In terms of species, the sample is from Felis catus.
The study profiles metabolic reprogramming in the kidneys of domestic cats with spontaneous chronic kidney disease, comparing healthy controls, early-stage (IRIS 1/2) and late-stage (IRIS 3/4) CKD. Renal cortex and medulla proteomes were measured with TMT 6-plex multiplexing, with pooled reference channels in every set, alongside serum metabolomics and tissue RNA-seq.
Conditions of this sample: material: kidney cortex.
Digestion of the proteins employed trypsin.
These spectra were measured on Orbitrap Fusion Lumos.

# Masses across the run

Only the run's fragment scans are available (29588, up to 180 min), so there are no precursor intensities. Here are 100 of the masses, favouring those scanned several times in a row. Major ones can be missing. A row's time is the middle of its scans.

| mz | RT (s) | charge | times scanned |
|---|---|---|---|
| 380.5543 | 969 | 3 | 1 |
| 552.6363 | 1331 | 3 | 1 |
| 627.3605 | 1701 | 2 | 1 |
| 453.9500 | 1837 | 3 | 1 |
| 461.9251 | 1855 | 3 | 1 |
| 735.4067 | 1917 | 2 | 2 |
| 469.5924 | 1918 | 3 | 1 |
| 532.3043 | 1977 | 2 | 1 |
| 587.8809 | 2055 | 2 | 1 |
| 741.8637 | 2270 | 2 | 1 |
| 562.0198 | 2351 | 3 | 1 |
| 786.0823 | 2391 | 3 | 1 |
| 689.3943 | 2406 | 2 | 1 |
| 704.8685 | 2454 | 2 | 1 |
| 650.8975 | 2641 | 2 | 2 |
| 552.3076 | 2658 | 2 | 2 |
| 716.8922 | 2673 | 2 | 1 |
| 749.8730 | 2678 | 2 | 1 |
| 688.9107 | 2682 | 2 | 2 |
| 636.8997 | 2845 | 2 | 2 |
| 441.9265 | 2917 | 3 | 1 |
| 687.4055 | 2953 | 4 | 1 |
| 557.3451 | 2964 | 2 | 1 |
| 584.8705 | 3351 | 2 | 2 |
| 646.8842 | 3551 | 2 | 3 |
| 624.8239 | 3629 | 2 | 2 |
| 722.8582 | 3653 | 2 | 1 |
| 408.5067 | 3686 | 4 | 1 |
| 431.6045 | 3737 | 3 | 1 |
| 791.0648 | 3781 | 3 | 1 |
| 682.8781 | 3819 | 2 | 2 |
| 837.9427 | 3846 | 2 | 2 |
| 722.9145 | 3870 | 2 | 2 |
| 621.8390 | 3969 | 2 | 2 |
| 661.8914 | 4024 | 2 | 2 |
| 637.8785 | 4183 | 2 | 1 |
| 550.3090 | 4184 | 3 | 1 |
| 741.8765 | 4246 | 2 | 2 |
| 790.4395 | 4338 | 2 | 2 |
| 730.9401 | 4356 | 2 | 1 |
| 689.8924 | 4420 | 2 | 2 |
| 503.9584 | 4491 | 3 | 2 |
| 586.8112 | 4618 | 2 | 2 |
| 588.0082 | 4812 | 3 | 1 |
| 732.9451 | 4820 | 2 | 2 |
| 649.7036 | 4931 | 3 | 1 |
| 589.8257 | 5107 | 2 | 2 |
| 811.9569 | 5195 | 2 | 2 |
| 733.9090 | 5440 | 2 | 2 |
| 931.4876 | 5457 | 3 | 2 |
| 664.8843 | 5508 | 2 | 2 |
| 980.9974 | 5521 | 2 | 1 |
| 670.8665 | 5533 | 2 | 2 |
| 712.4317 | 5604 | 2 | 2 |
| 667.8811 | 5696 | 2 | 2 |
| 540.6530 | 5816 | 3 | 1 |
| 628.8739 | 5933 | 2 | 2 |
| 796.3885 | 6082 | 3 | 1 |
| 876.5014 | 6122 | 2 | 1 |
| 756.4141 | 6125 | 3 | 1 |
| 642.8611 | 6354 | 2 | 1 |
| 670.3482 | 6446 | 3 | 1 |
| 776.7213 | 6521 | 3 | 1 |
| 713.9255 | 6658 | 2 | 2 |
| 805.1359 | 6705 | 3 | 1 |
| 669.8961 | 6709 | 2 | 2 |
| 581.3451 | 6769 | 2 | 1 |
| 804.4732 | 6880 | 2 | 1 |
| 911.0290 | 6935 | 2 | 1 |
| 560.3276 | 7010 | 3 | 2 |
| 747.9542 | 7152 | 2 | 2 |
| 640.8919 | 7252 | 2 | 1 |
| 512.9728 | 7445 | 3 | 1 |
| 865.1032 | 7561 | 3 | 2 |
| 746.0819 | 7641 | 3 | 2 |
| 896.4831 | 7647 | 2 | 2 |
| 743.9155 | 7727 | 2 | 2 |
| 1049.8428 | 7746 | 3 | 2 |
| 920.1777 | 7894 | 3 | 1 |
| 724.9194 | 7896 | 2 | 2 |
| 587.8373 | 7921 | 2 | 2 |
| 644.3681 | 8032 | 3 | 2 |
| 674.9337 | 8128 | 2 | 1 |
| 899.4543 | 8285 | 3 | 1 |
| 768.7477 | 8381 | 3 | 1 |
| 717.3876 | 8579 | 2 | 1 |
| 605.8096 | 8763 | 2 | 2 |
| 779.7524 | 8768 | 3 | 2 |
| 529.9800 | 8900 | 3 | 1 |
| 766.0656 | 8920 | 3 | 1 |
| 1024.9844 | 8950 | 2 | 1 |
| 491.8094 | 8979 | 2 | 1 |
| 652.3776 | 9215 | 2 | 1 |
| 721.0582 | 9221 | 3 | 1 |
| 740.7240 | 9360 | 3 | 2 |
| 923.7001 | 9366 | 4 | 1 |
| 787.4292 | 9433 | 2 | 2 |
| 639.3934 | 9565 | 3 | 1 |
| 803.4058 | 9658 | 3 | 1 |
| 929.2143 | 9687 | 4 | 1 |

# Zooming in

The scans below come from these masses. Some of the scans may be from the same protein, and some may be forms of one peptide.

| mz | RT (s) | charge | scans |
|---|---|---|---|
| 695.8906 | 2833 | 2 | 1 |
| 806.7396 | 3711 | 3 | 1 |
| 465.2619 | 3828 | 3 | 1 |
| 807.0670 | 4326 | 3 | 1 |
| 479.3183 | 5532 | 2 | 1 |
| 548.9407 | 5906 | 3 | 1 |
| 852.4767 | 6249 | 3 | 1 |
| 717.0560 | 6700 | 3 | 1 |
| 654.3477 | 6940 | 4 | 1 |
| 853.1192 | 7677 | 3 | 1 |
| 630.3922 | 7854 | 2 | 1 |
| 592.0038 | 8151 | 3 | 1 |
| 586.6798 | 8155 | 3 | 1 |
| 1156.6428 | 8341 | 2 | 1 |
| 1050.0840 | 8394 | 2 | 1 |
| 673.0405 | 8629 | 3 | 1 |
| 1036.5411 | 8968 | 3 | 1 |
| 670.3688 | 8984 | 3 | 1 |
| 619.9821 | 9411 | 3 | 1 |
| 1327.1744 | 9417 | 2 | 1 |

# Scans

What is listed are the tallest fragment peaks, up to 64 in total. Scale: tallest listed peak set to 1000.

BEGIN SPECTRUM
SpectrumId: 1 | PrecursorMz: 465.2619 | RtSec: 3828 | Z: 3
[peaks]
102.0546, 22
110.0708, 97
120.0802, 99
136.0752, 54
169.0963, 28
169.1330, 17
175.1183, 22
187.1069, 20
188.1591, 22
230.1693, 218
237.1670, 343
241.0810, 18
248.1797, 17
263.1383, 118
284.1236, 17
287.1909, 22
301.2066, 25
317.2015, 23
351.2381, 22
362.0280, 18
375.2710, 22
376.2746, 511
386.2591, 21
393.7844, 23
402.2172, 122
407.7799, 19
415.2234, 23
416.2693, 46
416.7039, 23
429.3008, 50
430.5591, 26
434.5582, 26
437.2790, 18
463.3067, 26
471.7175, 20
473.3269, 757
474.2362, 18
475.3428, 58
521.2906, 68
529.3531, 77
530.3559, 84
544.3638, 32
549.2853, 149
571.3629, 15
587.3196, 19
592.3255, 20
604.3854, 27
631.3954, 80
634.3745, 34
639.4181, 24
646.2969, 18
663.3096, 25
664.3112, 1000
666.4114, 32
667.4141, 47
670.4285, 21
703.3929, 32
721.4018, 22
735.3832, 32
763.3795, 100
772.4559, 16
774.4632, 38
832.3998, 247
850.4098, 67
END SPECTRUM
Candidate sequences:
1. (tmt)-GDFDVSAPK(tmt)	very high
Marked peaks: 120.08 [imm F], 169.10 [AP internal], 187.11 [VS internal], 230.17 [whole tag], 237.17 [y2^2], 287.19 [b1], 376.27 [y1], 402.22 [b2], 473.33 [y2], 521.29 [a3], 544.36 [y3], 549.29 [b3], 631.40 [y4], 646.30 [b4-18], 664.31 [b4], 735.38 [a5], 763.38 [b5], 832.40 [b6-18], 850.41 [b6]

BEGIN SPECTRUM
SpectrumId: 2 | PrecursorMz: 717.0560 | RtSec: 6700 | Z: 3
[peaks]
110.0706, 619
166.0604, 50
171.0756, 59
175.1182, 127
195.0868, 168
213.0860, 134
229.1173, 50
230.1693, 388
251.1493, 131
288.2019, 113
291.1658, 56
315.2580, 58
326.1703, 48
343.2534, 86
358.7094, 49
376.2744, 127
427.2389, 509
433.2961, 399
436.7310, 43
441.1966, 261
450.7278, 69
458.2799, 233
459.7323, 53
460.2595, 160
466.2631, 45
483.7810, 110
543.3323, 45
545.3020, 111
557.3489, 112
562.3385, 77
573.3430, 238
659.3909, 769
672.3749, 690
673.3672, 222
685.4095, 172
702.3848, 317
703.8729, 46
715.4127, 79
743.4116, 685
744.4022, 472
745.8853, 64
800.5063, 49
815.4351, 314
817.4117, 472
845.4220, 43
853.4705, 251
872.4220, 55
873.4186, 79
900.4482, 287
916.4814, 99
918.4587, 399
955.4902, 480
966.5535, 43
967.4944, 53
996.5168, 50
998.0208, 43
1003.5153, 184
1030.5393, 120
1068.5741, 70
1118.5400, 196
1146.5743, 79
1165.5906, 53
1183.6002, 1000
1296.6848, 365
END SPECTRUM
Candidate sequences:
1. (tmt)-IDVDAPDIDIHGPEGK(tmt)	very high
Marked peaks: 110.07 [imm H], 195.09 [HG internal], 213.09 [PD internal], 229.12 [DI internal], 230.17 [whole tag], 251.15 [IH internal], 315.26 [a1], 326.17 [PDI internal], 343.25 [b1], 358.71 [y5^2], 376.27 [y1], 427.24 [y6^2], 433.30 [y2], 441.20 [PDID internal], 458.28 [b2], 483.78 [y7^2], 557.35 [b3], 562.34 [y3], 659.39 [y4], 672.37 [b4], 703.87 [y11^2], 715.41 [a5], 743.41 [b5], 745.89 [b12^2], 853.47 [y6], 955.49 [b7], 966.55 [y7], 1068.57 [b8], 1165.59 [b9-18], 1183.60 [b9], 1296.68 [b10]

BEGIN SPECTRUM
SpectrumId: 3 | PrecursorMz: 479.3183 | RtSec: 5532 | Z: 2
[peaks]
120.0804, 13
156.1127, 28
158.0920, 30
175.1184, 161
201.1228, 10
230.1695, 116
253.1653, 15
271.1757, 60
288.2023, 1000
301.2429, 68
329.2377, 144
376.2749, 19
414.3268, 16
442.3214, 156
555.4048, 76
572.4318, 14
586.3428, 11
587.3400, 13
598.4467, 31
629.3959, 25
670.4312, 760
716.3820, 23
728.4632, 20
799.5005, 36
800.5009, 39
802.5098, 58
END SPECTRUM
Candidate sequences: unassigned

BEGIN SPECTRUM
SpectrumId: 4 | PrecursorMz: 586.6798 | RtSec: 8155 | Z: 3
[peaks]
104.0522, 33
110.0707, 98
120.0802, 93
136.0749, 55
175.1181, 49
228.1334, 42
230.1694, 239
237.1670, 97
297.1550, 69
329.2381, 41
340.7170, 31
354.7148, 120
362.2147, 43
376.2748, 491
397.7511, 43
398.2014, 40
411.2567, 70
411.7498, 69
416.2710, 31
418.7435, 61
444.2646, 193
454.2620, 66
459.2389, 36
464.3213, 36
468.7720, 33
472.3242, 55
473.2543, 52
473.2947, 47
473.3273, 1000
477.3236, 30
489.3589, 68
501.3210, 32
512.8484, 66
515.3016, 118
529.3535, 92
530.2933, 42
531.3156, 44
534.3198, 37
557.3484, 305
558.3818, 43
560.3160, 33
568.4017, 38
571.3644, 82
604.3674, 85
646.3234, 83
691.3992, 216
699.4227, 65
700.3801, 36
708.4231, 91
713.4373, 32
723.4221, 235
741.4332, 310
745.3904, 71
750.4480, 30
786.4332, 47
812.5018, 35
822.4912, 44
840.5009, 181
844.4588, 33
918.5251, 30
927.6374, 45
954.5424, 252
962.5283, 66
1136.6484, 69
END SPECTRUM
Candidate sequences:
1. (tmt)-VDLPSVNLSMPK(tmt)	very high
Marked peaks: 104.05 [imm M], 228.13 [NL internal], 230.17 [whole tag], 237.17 [y2^2], 329.24 [b1], 376.27 [y1], 398.20 [PSVN internal], 416.27 [a2], 444.26 [b2], 473.33 [y2], 529.35 [a3], 557.35 [b3], 604.37 [y3], 691.40 [y4], 713.44 [a5], 723.42 [b5-18], 741.43 [b5], 812.50 [a6], 822.49 [b6-18], 840.50 [b6], 918.53 [y6], 954.54 [b7], 1136.65 [b9-18]

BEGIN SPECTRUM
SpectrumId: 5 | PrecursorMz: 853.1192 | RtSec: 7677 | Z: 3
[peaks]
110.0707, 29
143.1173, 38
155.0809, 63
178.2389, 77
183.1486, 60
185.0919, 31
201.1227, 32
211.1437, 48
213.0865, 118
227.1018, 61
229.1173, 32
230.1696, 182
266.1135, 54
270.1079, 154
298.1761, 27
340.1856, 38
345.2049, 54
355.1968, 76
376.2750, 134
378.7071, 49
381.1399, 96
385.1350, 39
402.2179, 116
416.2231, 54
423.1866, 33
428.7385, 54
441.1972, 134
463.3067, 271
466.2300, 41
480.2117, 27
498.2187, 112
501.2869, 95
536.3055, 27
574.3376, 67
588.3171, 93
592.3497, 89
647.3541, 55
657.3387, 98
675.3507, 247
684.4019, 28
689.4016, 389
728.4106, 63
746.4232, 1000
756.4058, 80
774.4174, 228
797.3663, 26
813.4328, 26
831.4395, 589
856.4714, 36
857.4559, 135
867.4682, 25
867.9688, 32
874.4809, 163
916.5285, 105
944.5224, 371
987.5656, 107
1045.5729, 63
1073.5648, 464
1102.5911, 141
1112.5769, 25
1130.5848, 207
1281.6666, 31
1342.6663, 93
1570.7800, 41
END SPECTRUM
Candidate sequences:
1. (tmt)-GDVSSVGLEGPDIDLQGPESK(tmt)	very high
Marked peaks: 155.08 [GP internal], 185.09 [PD-28 internal], 201.12 [DI-28 internal], 213.09 [PD internal], 227.10 [PE internal], 229.12 [DI internal], 230.17 [whole tag], 270.11 [GPD internal], 345.20 [y4^2], 376.28 [y1], 402.22 [b2], 428.74 [y6-18^2], 441.20 [PDID internal], 463.31 [y2], 501.29 [b3], 574.34 [y3-18], 588.32 [b4], 592.35 [y3], 647.35 [a5], 657.34 [b5-18], 675.35 [b5], 689.40 [y4], 728.41 [y5-18], 746.42 [y5], 756.41 [b6-18], 774.42 [b6], 813.43 [b7-18], 831.44 [b7], 856.47 [y6-18], 857.46 [y6-17], 874.48 [y6], 916.53 [a8], 944.52 [b8], 987.57 [y7], 1045.57 [a9], 1073.56 [b9], 1102.59 [y8], 1112.58 [b10-18], 1130.58 [b10], 1342.67 [b12], 1570.78 [b14]

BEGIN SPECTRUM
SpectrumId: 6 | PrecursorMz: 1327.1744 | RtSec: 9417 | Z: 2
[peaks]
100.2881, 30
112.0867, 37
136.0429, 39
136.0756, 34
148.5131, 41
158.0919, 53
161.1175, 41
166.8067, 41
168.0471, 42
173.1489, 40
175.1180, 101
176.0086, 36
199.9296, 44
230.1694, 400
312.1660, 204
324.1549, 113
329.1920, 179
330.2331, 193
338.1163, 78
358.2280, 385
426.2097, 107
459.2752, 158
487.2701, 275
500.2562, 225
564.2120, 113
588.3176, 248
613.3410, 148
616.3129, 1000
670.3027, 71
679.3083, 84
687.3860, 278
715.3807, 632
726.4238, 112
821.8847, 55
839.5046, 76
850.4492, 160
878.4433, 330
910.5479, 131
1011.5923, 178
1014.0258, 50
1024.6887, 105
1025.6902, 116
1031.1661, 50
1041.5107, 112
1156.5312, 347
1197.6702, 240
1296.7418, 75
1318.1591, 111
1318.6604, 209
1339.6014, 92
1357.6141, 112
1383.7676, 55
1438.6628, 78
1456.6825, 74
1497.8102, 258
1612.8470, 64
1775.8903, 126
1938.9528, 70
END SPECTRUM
Candidate sequences:
1. (tmt)-QEEVYYDNSVWTALLLGNPGR	very high
Marked peaks: 112.09 [imm R-17], 136.08 [imm Y], 158.09 [y1-17], 175.12 [y1], 230.17 [whole tag], 312.17 [y3-17], 329.19 [y3], 330.23 [a1], 358.23 [b1], 426.21 [y4-17], 459.28 [a2], 487.27 [b2], 500.26 [y5], 588.32 [a3], 613.34 [y6], 616.31 [b3], 687.39 [a4], 715.38 [b4], 726.42 [y7], 839.50 [y8], 850.45 [a5], 878.44 [b5], 910.55 [y9], 1011.59 [y10], 1041.51 [b6], 1156.53 [b7], 1197.67 [y11], 1296.74 [y12], 1318.16 [p-18^2], 1318.66 [p-17^2], 1339.60 [b9-18], 1357.61 [b9], 1383.77 [y13], 1438.66 [b10-18], 1456.68 [b10], 1497.81 [y14], 1612.85 [y15], 1775.89 [y16], 1938.95 [y17]

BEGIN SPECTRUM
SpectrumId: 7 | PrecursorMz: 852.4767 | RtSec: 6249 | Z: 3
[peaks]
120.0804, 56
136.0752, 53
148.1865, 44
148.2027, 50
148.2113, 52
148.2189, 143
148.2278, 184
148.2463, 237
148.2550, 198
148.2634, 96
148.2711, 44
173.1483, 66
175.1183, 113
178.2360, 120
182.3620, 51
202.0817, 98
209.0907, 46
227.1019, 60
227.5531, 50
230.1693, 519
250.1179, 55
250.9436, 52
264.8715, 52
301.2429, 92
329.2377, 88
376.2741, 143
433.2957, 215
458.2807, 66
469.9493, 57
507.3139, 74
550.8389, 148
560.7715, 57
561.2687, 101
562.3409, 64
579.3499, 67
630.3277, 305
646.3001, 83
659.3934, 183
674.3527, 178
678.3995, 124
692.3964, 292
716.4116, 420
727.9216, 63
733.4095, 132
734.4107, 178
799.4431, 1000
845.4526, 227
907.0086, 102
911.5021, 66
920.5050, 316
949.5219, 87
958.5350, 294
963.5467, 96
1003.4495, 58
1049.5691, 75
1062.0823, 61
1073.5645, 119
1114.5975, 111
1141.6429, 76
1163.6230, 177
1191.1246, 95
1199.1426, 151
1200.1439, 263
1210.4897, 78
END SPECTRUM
Candidate sequences:
1. (tmt)-VEGDLK(tmt)GPEVDIEGPEGK(tmt)	very high
Marked peaks: 209.09 [PE-18 internal], 227.10 [PE internal], 230.17 [whole tag], 301.24 [a1], 329.24 [b1], 376.27 [y1], 433.30 [y2], 458.28 [b2], 550.84 [b6^2], 562.34 [y3], 579.35 [b7^2], 630.33 [b4], 659.39 [y4], 692.40 [b9^2], 716.41 [y5], 733.41 [b10-17^2], 799.44 [b11^2], 845.45 [y6], 907.01 [y13^2], 911.50 [b13-18^2], 920.51 [b13^2], 958.54 [y7], 963.55 [y14^2], 1049.57 [y16^2], 1073.56 [y8]

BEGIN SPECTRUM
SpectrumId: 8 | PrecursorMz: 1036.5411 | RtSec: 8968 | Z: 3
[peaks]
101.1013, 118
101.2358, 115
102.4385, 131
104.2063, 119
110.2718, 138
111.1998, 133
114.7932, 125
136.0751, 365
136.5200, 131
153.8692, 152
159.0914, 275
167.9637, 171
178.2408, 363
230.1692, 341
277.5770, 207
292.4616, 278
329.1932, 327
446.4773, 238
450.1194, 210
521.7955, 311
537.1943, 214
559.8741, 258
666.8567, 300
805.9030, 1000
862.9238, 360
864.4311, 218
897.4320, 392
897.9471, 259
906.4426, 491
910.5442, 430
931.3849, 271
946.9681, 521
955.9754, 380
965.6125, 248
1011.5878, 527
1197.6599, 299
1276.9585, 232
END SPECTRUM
Against scan 6, this peptide measures about 454.27 Da heavier. Recurring here: that scan's y3, y9, y10 and y11.
Candidate sequences:
1. (tmt)-GGALRQEEVYYDNSVWTALLLGNPGR	high
Marked peaks: 136.08 [imm Y], 159.09 [imm W], 230.17 [whole tag], 329.19 [y3], 666.86 [b10^2], 805.90 [b12^2], 862.92 [b13^2], 897.43 [b14-18^2], 906.44 [b14^2], 910.54 [y9], 946.97 [b15-18^2], 955.98 [b15^2], 1011.59 [y10], 1197.66 [y11]

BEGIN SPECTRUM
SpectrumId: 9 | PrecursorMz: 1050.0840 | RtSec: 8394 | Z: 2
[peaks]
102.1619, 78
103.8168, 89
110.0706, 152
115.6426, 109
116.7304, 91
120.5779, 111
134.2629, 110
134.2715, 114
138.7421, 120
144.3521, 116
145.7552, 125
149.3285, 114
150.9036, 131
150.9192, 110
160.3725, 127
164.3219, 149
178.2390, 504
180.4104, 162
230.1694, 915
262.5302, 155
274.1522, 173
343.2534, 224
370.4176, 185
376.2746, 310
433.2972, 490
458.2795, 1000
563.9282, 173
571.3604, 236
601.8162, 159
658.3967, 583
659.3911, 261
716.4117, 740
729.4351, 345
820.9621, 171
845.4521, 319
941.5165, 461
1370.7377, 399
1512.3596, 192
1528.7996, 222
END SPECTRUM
Candidate sequences:
1. (tmt)-IDISAPDLSLEGPEGK(tmt)	very high
Marked peaks: 230.17 [whole tag], 343.25 [b1], 376.27 [y1], 433.30 [y2], 458.28 [b2], 571.36 [b3], 658.40 [b4], 659.39 [y4], 716.41 [y5], 729.44 [b5], 845.45 [y6], 941.52 [b7], 1370.74 [y11], 1528.80 [y13]

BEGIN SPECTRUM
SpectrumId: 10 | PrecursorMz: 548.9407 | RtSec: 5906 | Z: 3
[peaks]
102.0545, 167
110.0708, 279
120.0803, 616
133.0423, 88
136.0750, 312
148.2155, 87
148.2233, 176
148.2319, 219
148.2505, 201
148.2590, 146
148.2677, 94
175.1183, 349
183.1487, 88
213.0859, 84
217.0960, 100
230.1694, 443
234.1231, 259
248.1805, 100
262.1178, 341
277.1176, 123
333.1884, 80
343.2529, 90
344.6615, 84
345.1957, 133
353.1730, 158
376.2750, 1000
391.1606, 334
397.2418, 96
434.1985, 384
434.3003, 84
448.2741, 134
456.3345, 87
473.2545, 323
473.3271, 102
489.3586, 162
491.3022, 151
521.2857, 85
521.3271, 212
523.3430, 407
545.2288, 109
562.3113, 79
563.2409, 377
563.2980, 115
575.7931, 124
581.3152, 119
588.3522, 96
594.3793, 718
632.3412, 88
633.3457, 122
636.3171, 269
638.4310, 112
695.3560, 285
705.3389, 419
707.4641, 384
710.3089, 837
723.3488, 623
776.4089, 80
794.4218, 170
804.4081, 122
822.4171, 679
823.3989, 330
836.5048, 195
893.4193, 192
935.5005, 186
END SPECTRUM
Candidate sequences:
1. (tmt)-DQYSVIFESGDR	very high
Marked peaks: 102.05 [imm E], 120.08 [imm F], 136.08 [imm Y], 175.12 [y1], 230.17 [whole tag], 345.20 [b1], 434.20 [y4], 473.25 [b2], 545.23 [y5-18], 563.24 [y5], 636.32 [b3], 695.36 [a4], 705.34 [b4-18], 710.31 [y6], 723.35 [b4], 794.42 [a5], 804.41 [b5-18], 822.42 [b5], 823.40 [y7], 935.50 [b6]

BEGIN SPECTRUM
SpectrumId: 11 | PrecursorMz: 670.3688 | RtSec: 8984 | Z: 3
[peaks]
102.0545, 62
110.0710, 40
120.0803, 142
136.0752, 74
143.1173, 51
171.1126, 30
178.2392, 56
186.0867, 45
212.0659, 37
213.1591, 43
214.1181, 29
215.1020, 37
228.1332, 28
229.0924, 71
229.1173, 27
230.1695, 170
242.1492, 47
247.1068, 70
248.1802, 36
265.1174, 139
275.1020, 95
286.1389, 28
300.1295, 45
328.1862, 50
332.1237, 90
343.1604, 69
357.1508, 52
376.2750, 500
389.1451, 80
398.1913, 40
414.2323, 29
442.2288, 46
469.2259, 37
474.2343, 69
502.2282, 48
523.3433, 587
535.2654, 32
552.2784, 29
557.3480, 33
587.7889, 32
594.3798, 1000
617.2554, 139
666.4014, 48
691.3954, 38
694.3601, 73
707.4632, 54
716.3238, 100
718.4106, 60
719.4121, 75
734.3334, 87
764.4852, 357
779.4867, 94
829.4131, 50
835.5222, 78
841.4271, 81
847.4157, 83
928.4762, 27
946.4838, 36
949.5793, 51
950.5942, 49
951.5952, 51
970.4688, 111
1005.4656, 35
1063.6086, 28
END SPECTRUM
Candidate sequences:
1. EYGGLDVLVNNAGIAFK(tmt)	very high
Marked peaks: 102.05 [a1], 120.08 [imm F], 136.08 [imm Y], 143.12 [GL-28 internal], 171.11 [GL internal], 186.09 [NA internal], 213.16 [VL internal], 214.12 [VN internal], 215.10 [DV internal], 228.13 [GGL internal], 229.09 [NN internal], 229.12 [LD internal], 230.17 [whole tag], 242.15 [AGI internal], 265.12 [a2], 275.10 [b2-18], 286.14 [GLD internal], 300.13 [NNA internal], 328.19 [LDV internal], 332.12 [b3-18], 343.16 [GGLD internal], 357.15 [NNAG internal], 376.28 [y1], 389.15 [b4-18], 502.23 [b5-18], 523.34 [y2], 594.38 [y3], 617.26 [b6-18], 707.46 [y4], 716.32 [b7-18], 734.33 [b7], 764.49 [y5], 829.41 [b8-18], 835.52 [y6], 847.42 [b8], 928.48 [b9-18], 946.48 [b9], 1063.61 [y8]

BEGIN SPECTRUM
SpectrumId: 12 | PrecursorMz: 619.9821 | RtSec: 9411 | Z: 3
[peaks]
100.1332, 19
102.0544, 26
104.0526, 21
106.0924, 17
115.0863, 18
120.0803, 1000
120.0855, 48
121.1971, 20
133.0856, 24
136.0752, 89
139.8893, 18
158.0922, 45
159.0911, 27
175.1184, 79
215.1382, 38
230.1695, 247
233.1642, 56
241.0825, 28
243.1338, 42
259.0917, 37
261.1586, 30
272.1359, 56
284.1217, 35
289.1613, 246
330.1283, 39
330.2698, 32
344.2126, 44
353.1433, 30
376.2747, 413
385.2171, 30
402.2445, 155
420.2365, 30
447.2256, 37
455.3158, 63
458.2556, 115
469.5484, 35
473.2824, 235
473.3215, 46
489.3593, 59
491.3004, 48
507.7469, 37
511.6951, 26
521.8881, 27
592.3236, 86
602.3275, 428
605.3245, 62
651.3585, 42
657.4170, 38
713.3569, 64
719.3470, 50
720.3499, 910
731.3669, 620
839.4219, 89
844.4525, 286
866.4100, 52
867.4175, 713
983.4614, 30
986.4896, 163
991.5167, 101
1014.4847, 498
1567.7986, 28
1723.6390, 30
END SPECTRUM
Candidate sequences:
1. (tmt)-NNFDFFIEEALGGR	very high
Marked peaks: 102.05 [imm E], 120.08 [imm F], 158.09 [y1-17], 175.12 [y1], 215.14 [IE-28 internal], 230.17 [whole tag], 233.16 [FI-28 internal], 241.08 [EE-18 internal], 243.13 [IE internal], 259.09 [EE internal], 261.16 [FI internal], 272.14 [y3-17], 289.16 [y3], 330.13 [EEA internal], 344.21 [b1], 385.22 [y4-17], 402.24 [y4], 458.26 [b2], 473.28 [y5], 602.33 [y6], 605.32 [b3], 713.36 [y7-18], 720.35 [b4], 731.37 [y7], 839.42 [a5], 844.45 [y8], 867.42 [b5], 986.49 [a6], 991.52 [y9], 1014.48 [b6]

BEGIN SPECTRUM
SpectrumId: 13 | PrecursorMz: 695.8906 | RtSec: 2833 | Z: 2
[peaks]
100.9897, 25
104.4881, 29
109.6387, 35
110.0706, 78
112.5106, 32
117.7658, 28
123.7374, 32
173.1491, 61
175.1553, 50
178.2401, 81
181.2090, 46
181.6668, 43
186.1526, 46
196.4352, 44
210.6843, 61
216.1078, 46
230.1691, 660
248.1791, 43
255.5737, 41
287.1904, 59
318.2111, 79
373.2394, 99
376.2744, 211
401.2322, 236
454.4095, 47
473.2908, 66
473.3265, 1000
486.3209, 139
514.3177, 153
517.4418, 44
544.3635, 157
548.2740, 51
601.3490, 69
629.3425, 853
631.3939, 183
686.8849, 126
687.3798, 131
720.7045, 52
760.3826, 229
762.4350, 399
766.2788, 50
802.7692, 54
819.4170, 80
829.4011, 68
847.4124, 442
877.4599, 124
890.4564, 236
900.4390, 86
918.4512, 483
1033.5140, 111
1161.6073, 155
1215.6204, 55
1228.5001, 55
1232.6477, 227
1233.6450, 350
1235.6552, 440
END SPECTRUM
Candidate sequences:
1. (tmt)-GNLDMSAPK(tmt)	very high
Marked peaks: 230.17 [whole tag], 287.19 [b1], 373.24 [a2], 376.27 [y1], 401.23 [b2], 473.33 [y2], 486.32 [a3], 514.32 [b3], 544.36 [y3], 601.35 [a4], 629.34 [b4], 631.39 [y4], 686.88 [p-18^2], 687.38 [p-17^2], 760.38 [b5], 762.44 [y5], 819.42 [a6], 829.40 [b6-18], 847.41 [b6], 877.46 [y6], 890.46 [a7], 900.44 [b7-18], 918.45 [b7]

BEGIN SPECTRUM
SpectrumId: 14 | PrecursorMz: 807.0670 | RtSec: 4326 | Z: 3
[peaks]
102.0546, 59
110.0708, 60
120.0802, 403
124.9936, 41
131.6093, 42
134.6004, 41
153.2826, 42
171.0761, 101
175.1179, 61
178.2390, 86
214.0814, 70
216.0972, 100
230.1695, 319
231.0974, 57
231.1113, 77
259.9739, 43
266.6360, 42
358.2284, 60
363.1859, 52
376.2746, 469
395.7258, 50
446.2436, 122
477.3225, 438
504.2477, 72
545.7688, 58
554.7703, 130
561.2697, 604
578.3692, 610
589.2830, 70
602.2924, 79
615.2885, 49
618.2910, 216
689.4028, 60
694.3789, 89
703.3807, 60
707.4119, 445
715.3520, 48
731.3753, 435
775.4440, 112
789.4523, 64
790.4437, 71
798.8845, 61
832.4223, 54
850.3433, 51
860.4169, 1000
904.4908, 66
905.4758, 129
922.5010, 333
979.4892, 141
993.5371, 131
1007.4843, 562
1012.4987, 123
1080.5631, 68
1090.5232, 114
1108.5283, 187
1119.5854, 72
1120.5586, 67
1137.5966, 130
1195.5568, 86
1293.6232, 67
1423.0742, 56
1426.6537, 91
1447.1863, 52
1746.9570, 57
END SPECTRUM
Candidate sequences:
1. (tmt)-SEN(deam)GLEFTSSGSANTETTK(tmt)	very high
Marked peaks: 102.05 [imm E], 120.08 [imm F], 216.10 [NT internal], 230.17 [whole tag], 231.10 [TE internal], 376.27 [y1], 395.73 [y5-18^2], 446.24 [b2], 477.32 [y2], 561.27 [b3], 578.37 [y3], 618.29 [b4], 689.40 [y4-18], 703.38 [a5], 707.41 [y4], 731.38 [b5], 790.44 [y5-18], 832.42 [a6], 860.42 [b6], 904.49 [y6-18], 905.48 [y6-17], 922.50 [y6], 979.49 [a7], 993.54 [y7], 1007.48 [b7], 1080.56 [y8], 1090.52 [b8-18], 1108.53 [b8], 1119.59 [y9-18], 1120.56 [y9-17], 1137.60 [y9], 1195.56 [b9], 1426.65 [b12]

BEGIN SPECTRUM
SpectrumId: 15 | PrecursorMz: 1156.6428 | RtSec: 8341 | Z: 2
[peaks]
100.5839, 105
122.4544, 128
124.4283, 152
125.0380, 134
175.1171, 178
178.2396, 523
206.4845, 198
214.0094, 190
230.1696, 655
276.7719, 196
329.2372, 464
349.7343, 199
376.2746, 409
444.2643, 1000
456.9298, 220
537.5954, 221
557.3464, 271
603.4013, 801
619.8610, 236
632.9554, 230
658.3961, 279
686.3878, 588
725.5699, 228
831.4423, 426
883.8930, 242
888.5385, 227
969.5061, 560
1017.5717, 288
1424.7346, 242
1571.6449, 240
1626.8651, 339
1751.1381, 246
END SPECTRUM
Candidate sequences:
1. (tmt)-VDIEGPEINVEGVEGGLK(tmt)	very high
Marked peaks: 230.17 [whole tag], 329.24 [b1], 376.27 [y1], 444.26 [b2], 557.35 [b3], 603.40 [y4], 658.40 [a4], 686.39 [b4], 888.54 [y7], 969.51 [b7], 1017.57 [y8], 1424.73 [b11], 1626.87 [y14]

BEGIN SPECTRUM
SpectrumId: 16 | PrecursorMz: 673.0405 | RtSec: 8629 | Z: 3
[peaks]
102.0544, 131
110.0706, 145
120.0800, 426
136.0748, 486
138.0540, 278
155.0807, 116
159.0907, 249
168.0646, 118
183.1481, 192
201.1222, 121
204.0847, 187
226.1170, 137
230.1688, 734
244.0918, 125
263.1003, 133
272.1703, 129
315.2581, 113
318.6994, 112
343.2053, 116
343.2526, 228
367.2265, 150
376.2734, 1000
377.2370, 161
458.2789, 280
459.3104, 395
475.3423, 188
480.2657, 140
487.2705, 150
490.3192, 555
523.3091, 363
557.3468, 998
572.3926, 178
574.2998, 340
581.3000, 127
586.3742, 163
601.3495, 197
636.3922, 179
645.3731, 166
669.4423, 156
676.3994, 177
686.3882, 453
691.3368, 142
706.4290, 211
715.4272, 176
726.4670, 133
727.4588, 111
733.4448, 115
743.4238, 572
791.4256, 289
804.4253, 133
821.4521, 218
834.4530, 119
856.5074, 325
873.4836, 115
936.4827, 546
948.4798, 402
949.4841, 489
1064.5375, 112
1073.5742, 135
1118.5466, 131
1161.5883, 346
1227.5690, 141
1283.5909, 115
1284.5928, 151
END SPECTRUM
Candidate sequences:
1. (tmt)-IVDWLPQN(deam)DLLAHPR	very high
Marked peaks: 110.07 [imm H], 159.09 [imm W], 230.17 [whole tag], 272.17 [y2], 315.26 [a1], 343.25 [b1], 480.27 [y4], 557.35 [b3], 581.30 [y10^2], 706.43 [y6], 715.43 [a4], 743.42 [b4], 804.43 [y7-17], 821.45 [y7], 856.51 [b5], 936.48 [y8], 1064.54 [y9], 1161.59 [y10]

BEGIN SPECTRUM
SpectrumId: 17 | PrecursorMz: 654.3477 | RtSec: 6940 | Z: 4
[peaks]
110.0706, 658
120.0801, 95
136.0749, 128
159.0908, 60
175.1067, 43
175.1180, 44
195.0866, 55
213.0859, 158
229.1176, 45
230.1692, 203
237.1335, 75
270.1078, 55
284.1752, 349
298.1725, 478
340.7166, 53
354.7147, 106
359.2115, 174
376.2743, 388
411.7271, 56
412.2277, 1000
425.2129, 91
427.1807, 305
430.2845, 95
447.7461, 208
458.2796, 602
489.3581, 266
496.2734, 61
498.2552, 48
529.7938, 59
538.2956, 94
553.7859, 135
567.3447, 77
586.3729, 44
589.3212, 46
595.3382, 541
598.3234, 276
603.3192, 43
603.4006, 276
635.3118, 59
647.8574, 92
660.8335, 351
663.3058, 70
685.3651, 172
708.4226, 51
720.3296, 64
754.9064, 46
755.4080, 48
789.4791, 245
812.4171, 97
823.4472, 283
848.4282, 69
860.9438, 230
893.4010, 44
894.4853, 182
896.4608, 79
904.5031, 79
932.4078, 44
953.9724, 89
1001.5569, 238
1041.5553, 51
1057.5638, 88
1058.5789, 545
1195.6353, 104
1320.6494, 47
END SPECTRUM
Candidate sequences:
1. (tmt)-EVHLDAPDVDVHGPDWNLK(tmt)	very high
Marked peaks: 110.07 [imm H], 159.09 [imm W], 195.09 [HG internal], 213.09 [PD internal], 229.12 [LD internal], 230.17 [whole tag], 237.13 [VH internal], 270.11 [GPD internal], 298.17 [b3^2], 354.71 [b4^2], 359.21 [b1], 376.27 [y1], 412.23 [b5^2], 427.18 [PDVD internal], 430.28 [a2], 447.75 [b6^2], 458.28 [b2], 489.36 [y2], 496.27 [b7^2], 529.79 [y7^2], 553.79 [b8^2], 567.34 [a3], 586.37 [y3-17], 589.32 [y8-18^2], 595.34 [b3], 598.32 [y8^2], 603.32 [b9^2], 603.40 [y3], 647.86 [y9^2], 660.83 [b10^2], 663.31 [PDVDVH internal], 708.42 [b4], 754.91 [y11^2], 755.41 [y11^2+i], 789.48 [y4], 812.42 [y12^2], 823.45 [b5], 860.94 [y13^2], 894.49 [b6], 896.46 [y14^2], 904.50 [y5], 953.97 [y15^2], 1001.56 [y6], 1041.56 [y7-17], 1058.58 [y7], 1195.64 [y8], 1320.65 [b10]

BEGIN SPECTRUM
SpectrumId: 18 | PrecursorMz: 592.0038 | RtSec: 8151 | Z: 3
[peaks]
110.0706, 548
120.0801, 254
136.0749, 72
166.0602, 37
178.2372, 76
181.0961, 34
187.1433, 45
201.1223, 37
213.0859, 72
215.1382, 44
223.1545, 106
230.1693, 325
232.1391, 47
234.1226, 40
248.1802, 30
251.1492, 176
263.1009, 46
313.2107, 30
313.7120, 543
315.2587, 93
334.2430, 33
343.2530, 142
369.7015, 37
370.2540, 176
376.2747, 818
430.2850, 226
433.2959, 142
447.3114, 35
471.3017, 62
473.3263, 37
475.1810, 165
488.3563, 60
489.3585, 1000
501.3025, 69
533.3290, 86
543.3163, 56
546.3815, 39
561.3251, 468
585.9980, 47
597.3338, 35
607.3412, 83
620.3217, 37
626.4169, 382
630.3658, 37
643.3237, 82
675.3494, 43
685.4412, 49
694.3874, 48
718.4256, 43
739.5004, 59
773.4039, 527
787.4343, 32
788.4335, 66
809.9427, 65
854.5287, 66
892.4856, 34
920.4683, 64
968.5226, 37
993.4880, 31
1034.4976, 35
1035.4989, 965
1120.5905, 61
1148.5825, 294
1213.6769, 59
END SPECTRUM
Candidate sequences:
1. (tmt)-ISMPDFDLHLK(tmt)	very high
Marked peaks: 110.07 [imm H], 120.08 [imm F], 213.09 [PD internal], 223.15 [LH-28 internal], 230.17 [whole tag], 251.15 [LH internal], 263.10 [DF internal], 313.71 [y3^2], 315.26 [a1], 343.25 [b1], 370.25 [y4^2], 376.27 [y1], 430.29 [b2], 475.18 [PDFD internal], 489.36 [y2], 501.30 [y6^2], 533.33 [a3], 543.32 [b3-18], 561.33 [b3], 586.00 [p-18^3], 607.34 [y8^2], 626.42 [y3], 643.32 [b9^2], 739.50 [y4], 773.40 [b5], 854.53 [y5], 920.47 [b6], 1035.50 [b7], 1120.59 [a8], 1148.58 [b8], 1213.68 [y8]

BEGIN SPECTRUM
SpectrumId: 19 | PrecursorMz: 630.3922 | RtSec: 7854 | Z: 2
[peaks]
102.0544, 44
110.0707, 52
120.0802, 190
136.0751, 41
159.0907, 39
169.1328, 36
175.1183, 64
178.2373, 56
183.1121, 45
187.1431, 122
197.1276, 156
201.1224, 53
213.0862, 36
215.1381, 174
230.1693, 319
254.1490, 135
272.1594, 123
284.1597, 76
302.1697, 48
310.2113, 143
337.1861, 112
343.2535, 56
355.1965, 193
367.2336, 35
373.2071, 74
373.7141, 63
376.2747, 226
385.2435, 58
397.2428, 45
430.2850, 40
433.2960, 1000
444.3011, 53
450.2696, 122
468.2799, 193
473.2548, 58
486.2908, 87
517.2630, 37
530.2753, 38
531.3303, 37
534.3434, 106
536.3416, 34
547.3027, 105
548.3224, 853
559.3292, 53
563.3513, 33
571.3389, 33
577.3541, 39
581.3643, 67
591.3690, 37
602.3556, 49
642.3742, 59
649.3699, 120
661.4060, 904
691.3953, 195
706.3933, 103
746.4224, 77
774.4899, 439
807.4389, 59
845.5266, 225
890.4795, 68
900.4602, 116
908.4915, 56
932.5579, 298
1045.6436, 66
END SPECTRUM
Candidate sequences:
1. LTLSALLDGK(tmt)	low
2. LTLSALIDGK(tmt)	low
These differ only by I and L, which have the same mass.
Marked peaks for the first candidate: 183.11 [LS-18 internal], 187.14 [a2], 197.13 [b2-18], 201.12 [LS internal], 215.14 [b2], 230.17 [whole tag], 254.15 [LSA-18 internal], 272.16 [LSA internal], 284.16 [TLS-18 internal], 302.17 [TLS internal], 310.21 [b3-18], 373.21 [TLSA internal], 376.27 [y1], 385.24 [LSAL internal], 397.24 [b4-18], 433.30 [y2], 468.28 [b5-18], 486.29 [b5], 548.32 [y3], 581.36 [b6-18], 661.41 [y4], 774.49 [y5], 845.53 [y6], 932.56 [y7], 1045.64 [y8]

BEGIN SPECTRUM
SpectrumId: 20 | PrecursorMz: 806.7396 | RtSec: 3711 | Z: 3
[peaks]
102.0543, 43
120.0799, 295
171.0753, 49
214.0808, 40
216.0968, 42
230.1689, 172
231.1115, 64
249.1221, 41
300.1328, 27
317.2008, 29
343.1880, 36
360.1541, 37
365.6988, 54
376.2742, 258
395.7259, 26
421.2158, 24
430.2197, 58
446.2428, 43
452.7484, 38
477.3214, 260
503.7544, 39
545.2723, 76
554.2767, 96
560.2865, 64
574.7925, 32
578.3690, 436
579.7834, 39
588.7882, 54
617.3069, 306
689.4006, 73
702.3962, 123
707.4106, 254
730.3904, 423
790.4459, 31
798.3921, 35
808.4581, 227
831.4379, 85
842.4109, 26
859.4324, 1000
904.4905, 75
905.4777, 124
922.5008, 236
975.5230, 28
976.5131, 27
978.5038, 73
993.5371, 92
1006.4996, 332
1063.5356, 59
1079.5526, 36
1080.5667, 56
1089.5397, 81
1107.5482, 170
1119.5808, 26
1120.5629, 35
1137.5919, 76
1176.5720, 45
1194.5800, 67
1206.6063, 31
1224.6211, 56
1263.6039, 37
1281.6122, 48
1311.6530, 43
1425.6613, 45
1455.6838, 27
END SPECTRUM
Against scan 14, the neutral mass is about 0.98 Da lighter. Recurring here: scan 14's y1, y2, y3, y4, y6, y7, y8 and y9. Moved by the same mass: that scan's b3 to 560.29, b4 to 617.31, b5 to 730.39, b6 to 859.43, b7 to 1006.50.
Candidate sequences:
1. (tmt)-SENGLEFTSSGSANTETTK(tmt)	very high
Marked peaks: 102.05 [imm E], 120.08 [imm F], 216.10 [NT internal], 230.17 [whole tag], 231.11 [FT-18 internal], 249.12 [FT internal], 317.20 [b1], 376.27 [y1], 395.73 [y5-18^2], 446.24 [b2], 452.75 [y6-18^2], 477.32 [y2], 560.29 [b3], 578.37 [y3], 617.31 [b4], 689.40 [y4-18], 702.40 [a5], 707.41 [y4], 730.39 [b5], 790.45 [y5-18], 808.46 [y5], 831.44 [a6], 842.41 [b6-17], 859.43 [b6], 904.49 [y6-18], 905.48 [y6-17], 922.50 [y6], 975.52 [y7-18], 976.51 [y7-17], 978.50 [a7], 993.54 [y7], 1006.50 [b7], 1063.54 [y8-17], 1079.55 [a8], 1080.57 [y8], 1089.54 [b8-18], 1107.55 [b8], 1119.58 [y9-18], 1120.56 [y9-17], 1137.59 [y9], 1176.57 [b9-18], 1194.58 [b9], 1206.61 [y10-18], 1224.62 [y10], 1263.60 [b10-18], 1281.61 [b10], 1311.65 [y11], 1425.66 [b12]

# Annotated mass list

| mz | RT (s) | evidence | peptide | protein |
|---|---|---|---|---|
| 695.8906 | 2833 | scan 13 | (tmt)-GNLDMSAPK(tmt) | AHNAK |
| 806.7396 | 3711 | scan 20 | (tmt)-SENGLEFTSSGSANTETTK(tmt) | VDAC2 |
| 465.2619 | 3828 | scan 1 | (tmt)-GDFDVSAPK(tmt) | AHNAK |
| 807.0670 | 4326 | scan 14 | (tmt)-SEN(deam)GLEFTSSGSANTETTK(tmt) | VDAC2 |
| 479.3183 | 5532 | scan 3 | unlabelled | - |
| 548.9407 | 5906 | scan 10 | (tmt)-DQYSVIFESGDR | EIF3B |
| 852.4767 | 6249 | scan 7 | (tmt)-VEGDLK(tmt)GPEVDIEGPEGK(tmt) | AHNAK |
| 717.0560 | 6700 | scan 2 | (tmt)-IDVDAPDIDIHGPEGK(tmt) | AHNAK |
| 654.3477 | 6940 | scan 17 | (tmt)-EVHLDAPDVDVHGPDWNLK(tmt) | AHNAK |
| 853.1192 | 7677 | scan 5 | (tmt)-GDVSSVGLEGPDIDLQGPESK(tmt) | AHNAK |
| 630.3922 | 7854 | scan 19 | LTLSALLDGK(tmt) (I or L uncertain) | VDAC2 |
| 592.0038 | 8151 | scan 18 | (tmt)-ISMPDFDLHLK(tmt) | AHNAK |
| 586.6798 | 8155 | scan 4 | (tmt)-VDLPSVNLSMPK(tmt) | AHNAK |
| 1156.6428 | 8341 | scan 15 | (tmt)-VDIEGPEINVEGVEGGLK(tmt) | AHNAK |
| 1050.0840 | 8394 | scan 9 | (tmt)-IDISAPDLSLEGPEGK(tmt) | AHNAK |
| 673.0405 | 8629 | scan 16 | (tmt)-IVDWLPQN(deam)DLLAHPR | UGT3A2 |
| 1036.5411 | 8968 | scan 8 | (tmt)-GGALRQEEVYYDNSVWTALLLGNPGR | HSD11B1 |
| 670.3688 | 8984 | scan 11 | EYGGLDVLVNNAGIAFK(tmt) | Carbonyl reductase 1 (A0ABI8AGE4) |
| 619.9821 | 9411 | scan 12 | (tmt)-NNFDFFIEEALGGR | UGT3A2 |
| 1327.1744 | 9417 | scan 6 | (tmt)-QEEVYYDNSVWTALLLGNPGR | HSD11B1 |

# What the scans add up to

- Scans 1, 2, 4, 5, 7, 9, 13, 15, 17 and 18: 10 peptides of PDZ domain-containing protein (AHNAK, A0ABI8ARC1). These scans cover residues 1032-1047, 1081-1089, 2192-2200, 2566-2576, 3247-3262, 3442-3460, 3497-3514, 4471-4488, 5069-5089 and 5144-5155 of its 5751 residues.
- Scans 6 and 8: 2 peptides of 11-beta-hydroxysteroid dehydrogenase 1 (HSD11B1, A0ABI7W8E6). These scans cover residues 248-273 of its 292 residues.
- Scans 12 and 16: 2 peptides of UDP-glucuronosyltransferase (UGT3A2, A0ABI7Y5G0). These scans cover residues 91-104 and 348-362 of its 523 residues.
- Scans 14, 19 and 20: 2 peptides of Non-selective voltage-gated ion channel VDAC1 (VDAC2, A0ABI8A0Q6). These scans cover residues 111-129 and 333-342 of its 359 residues.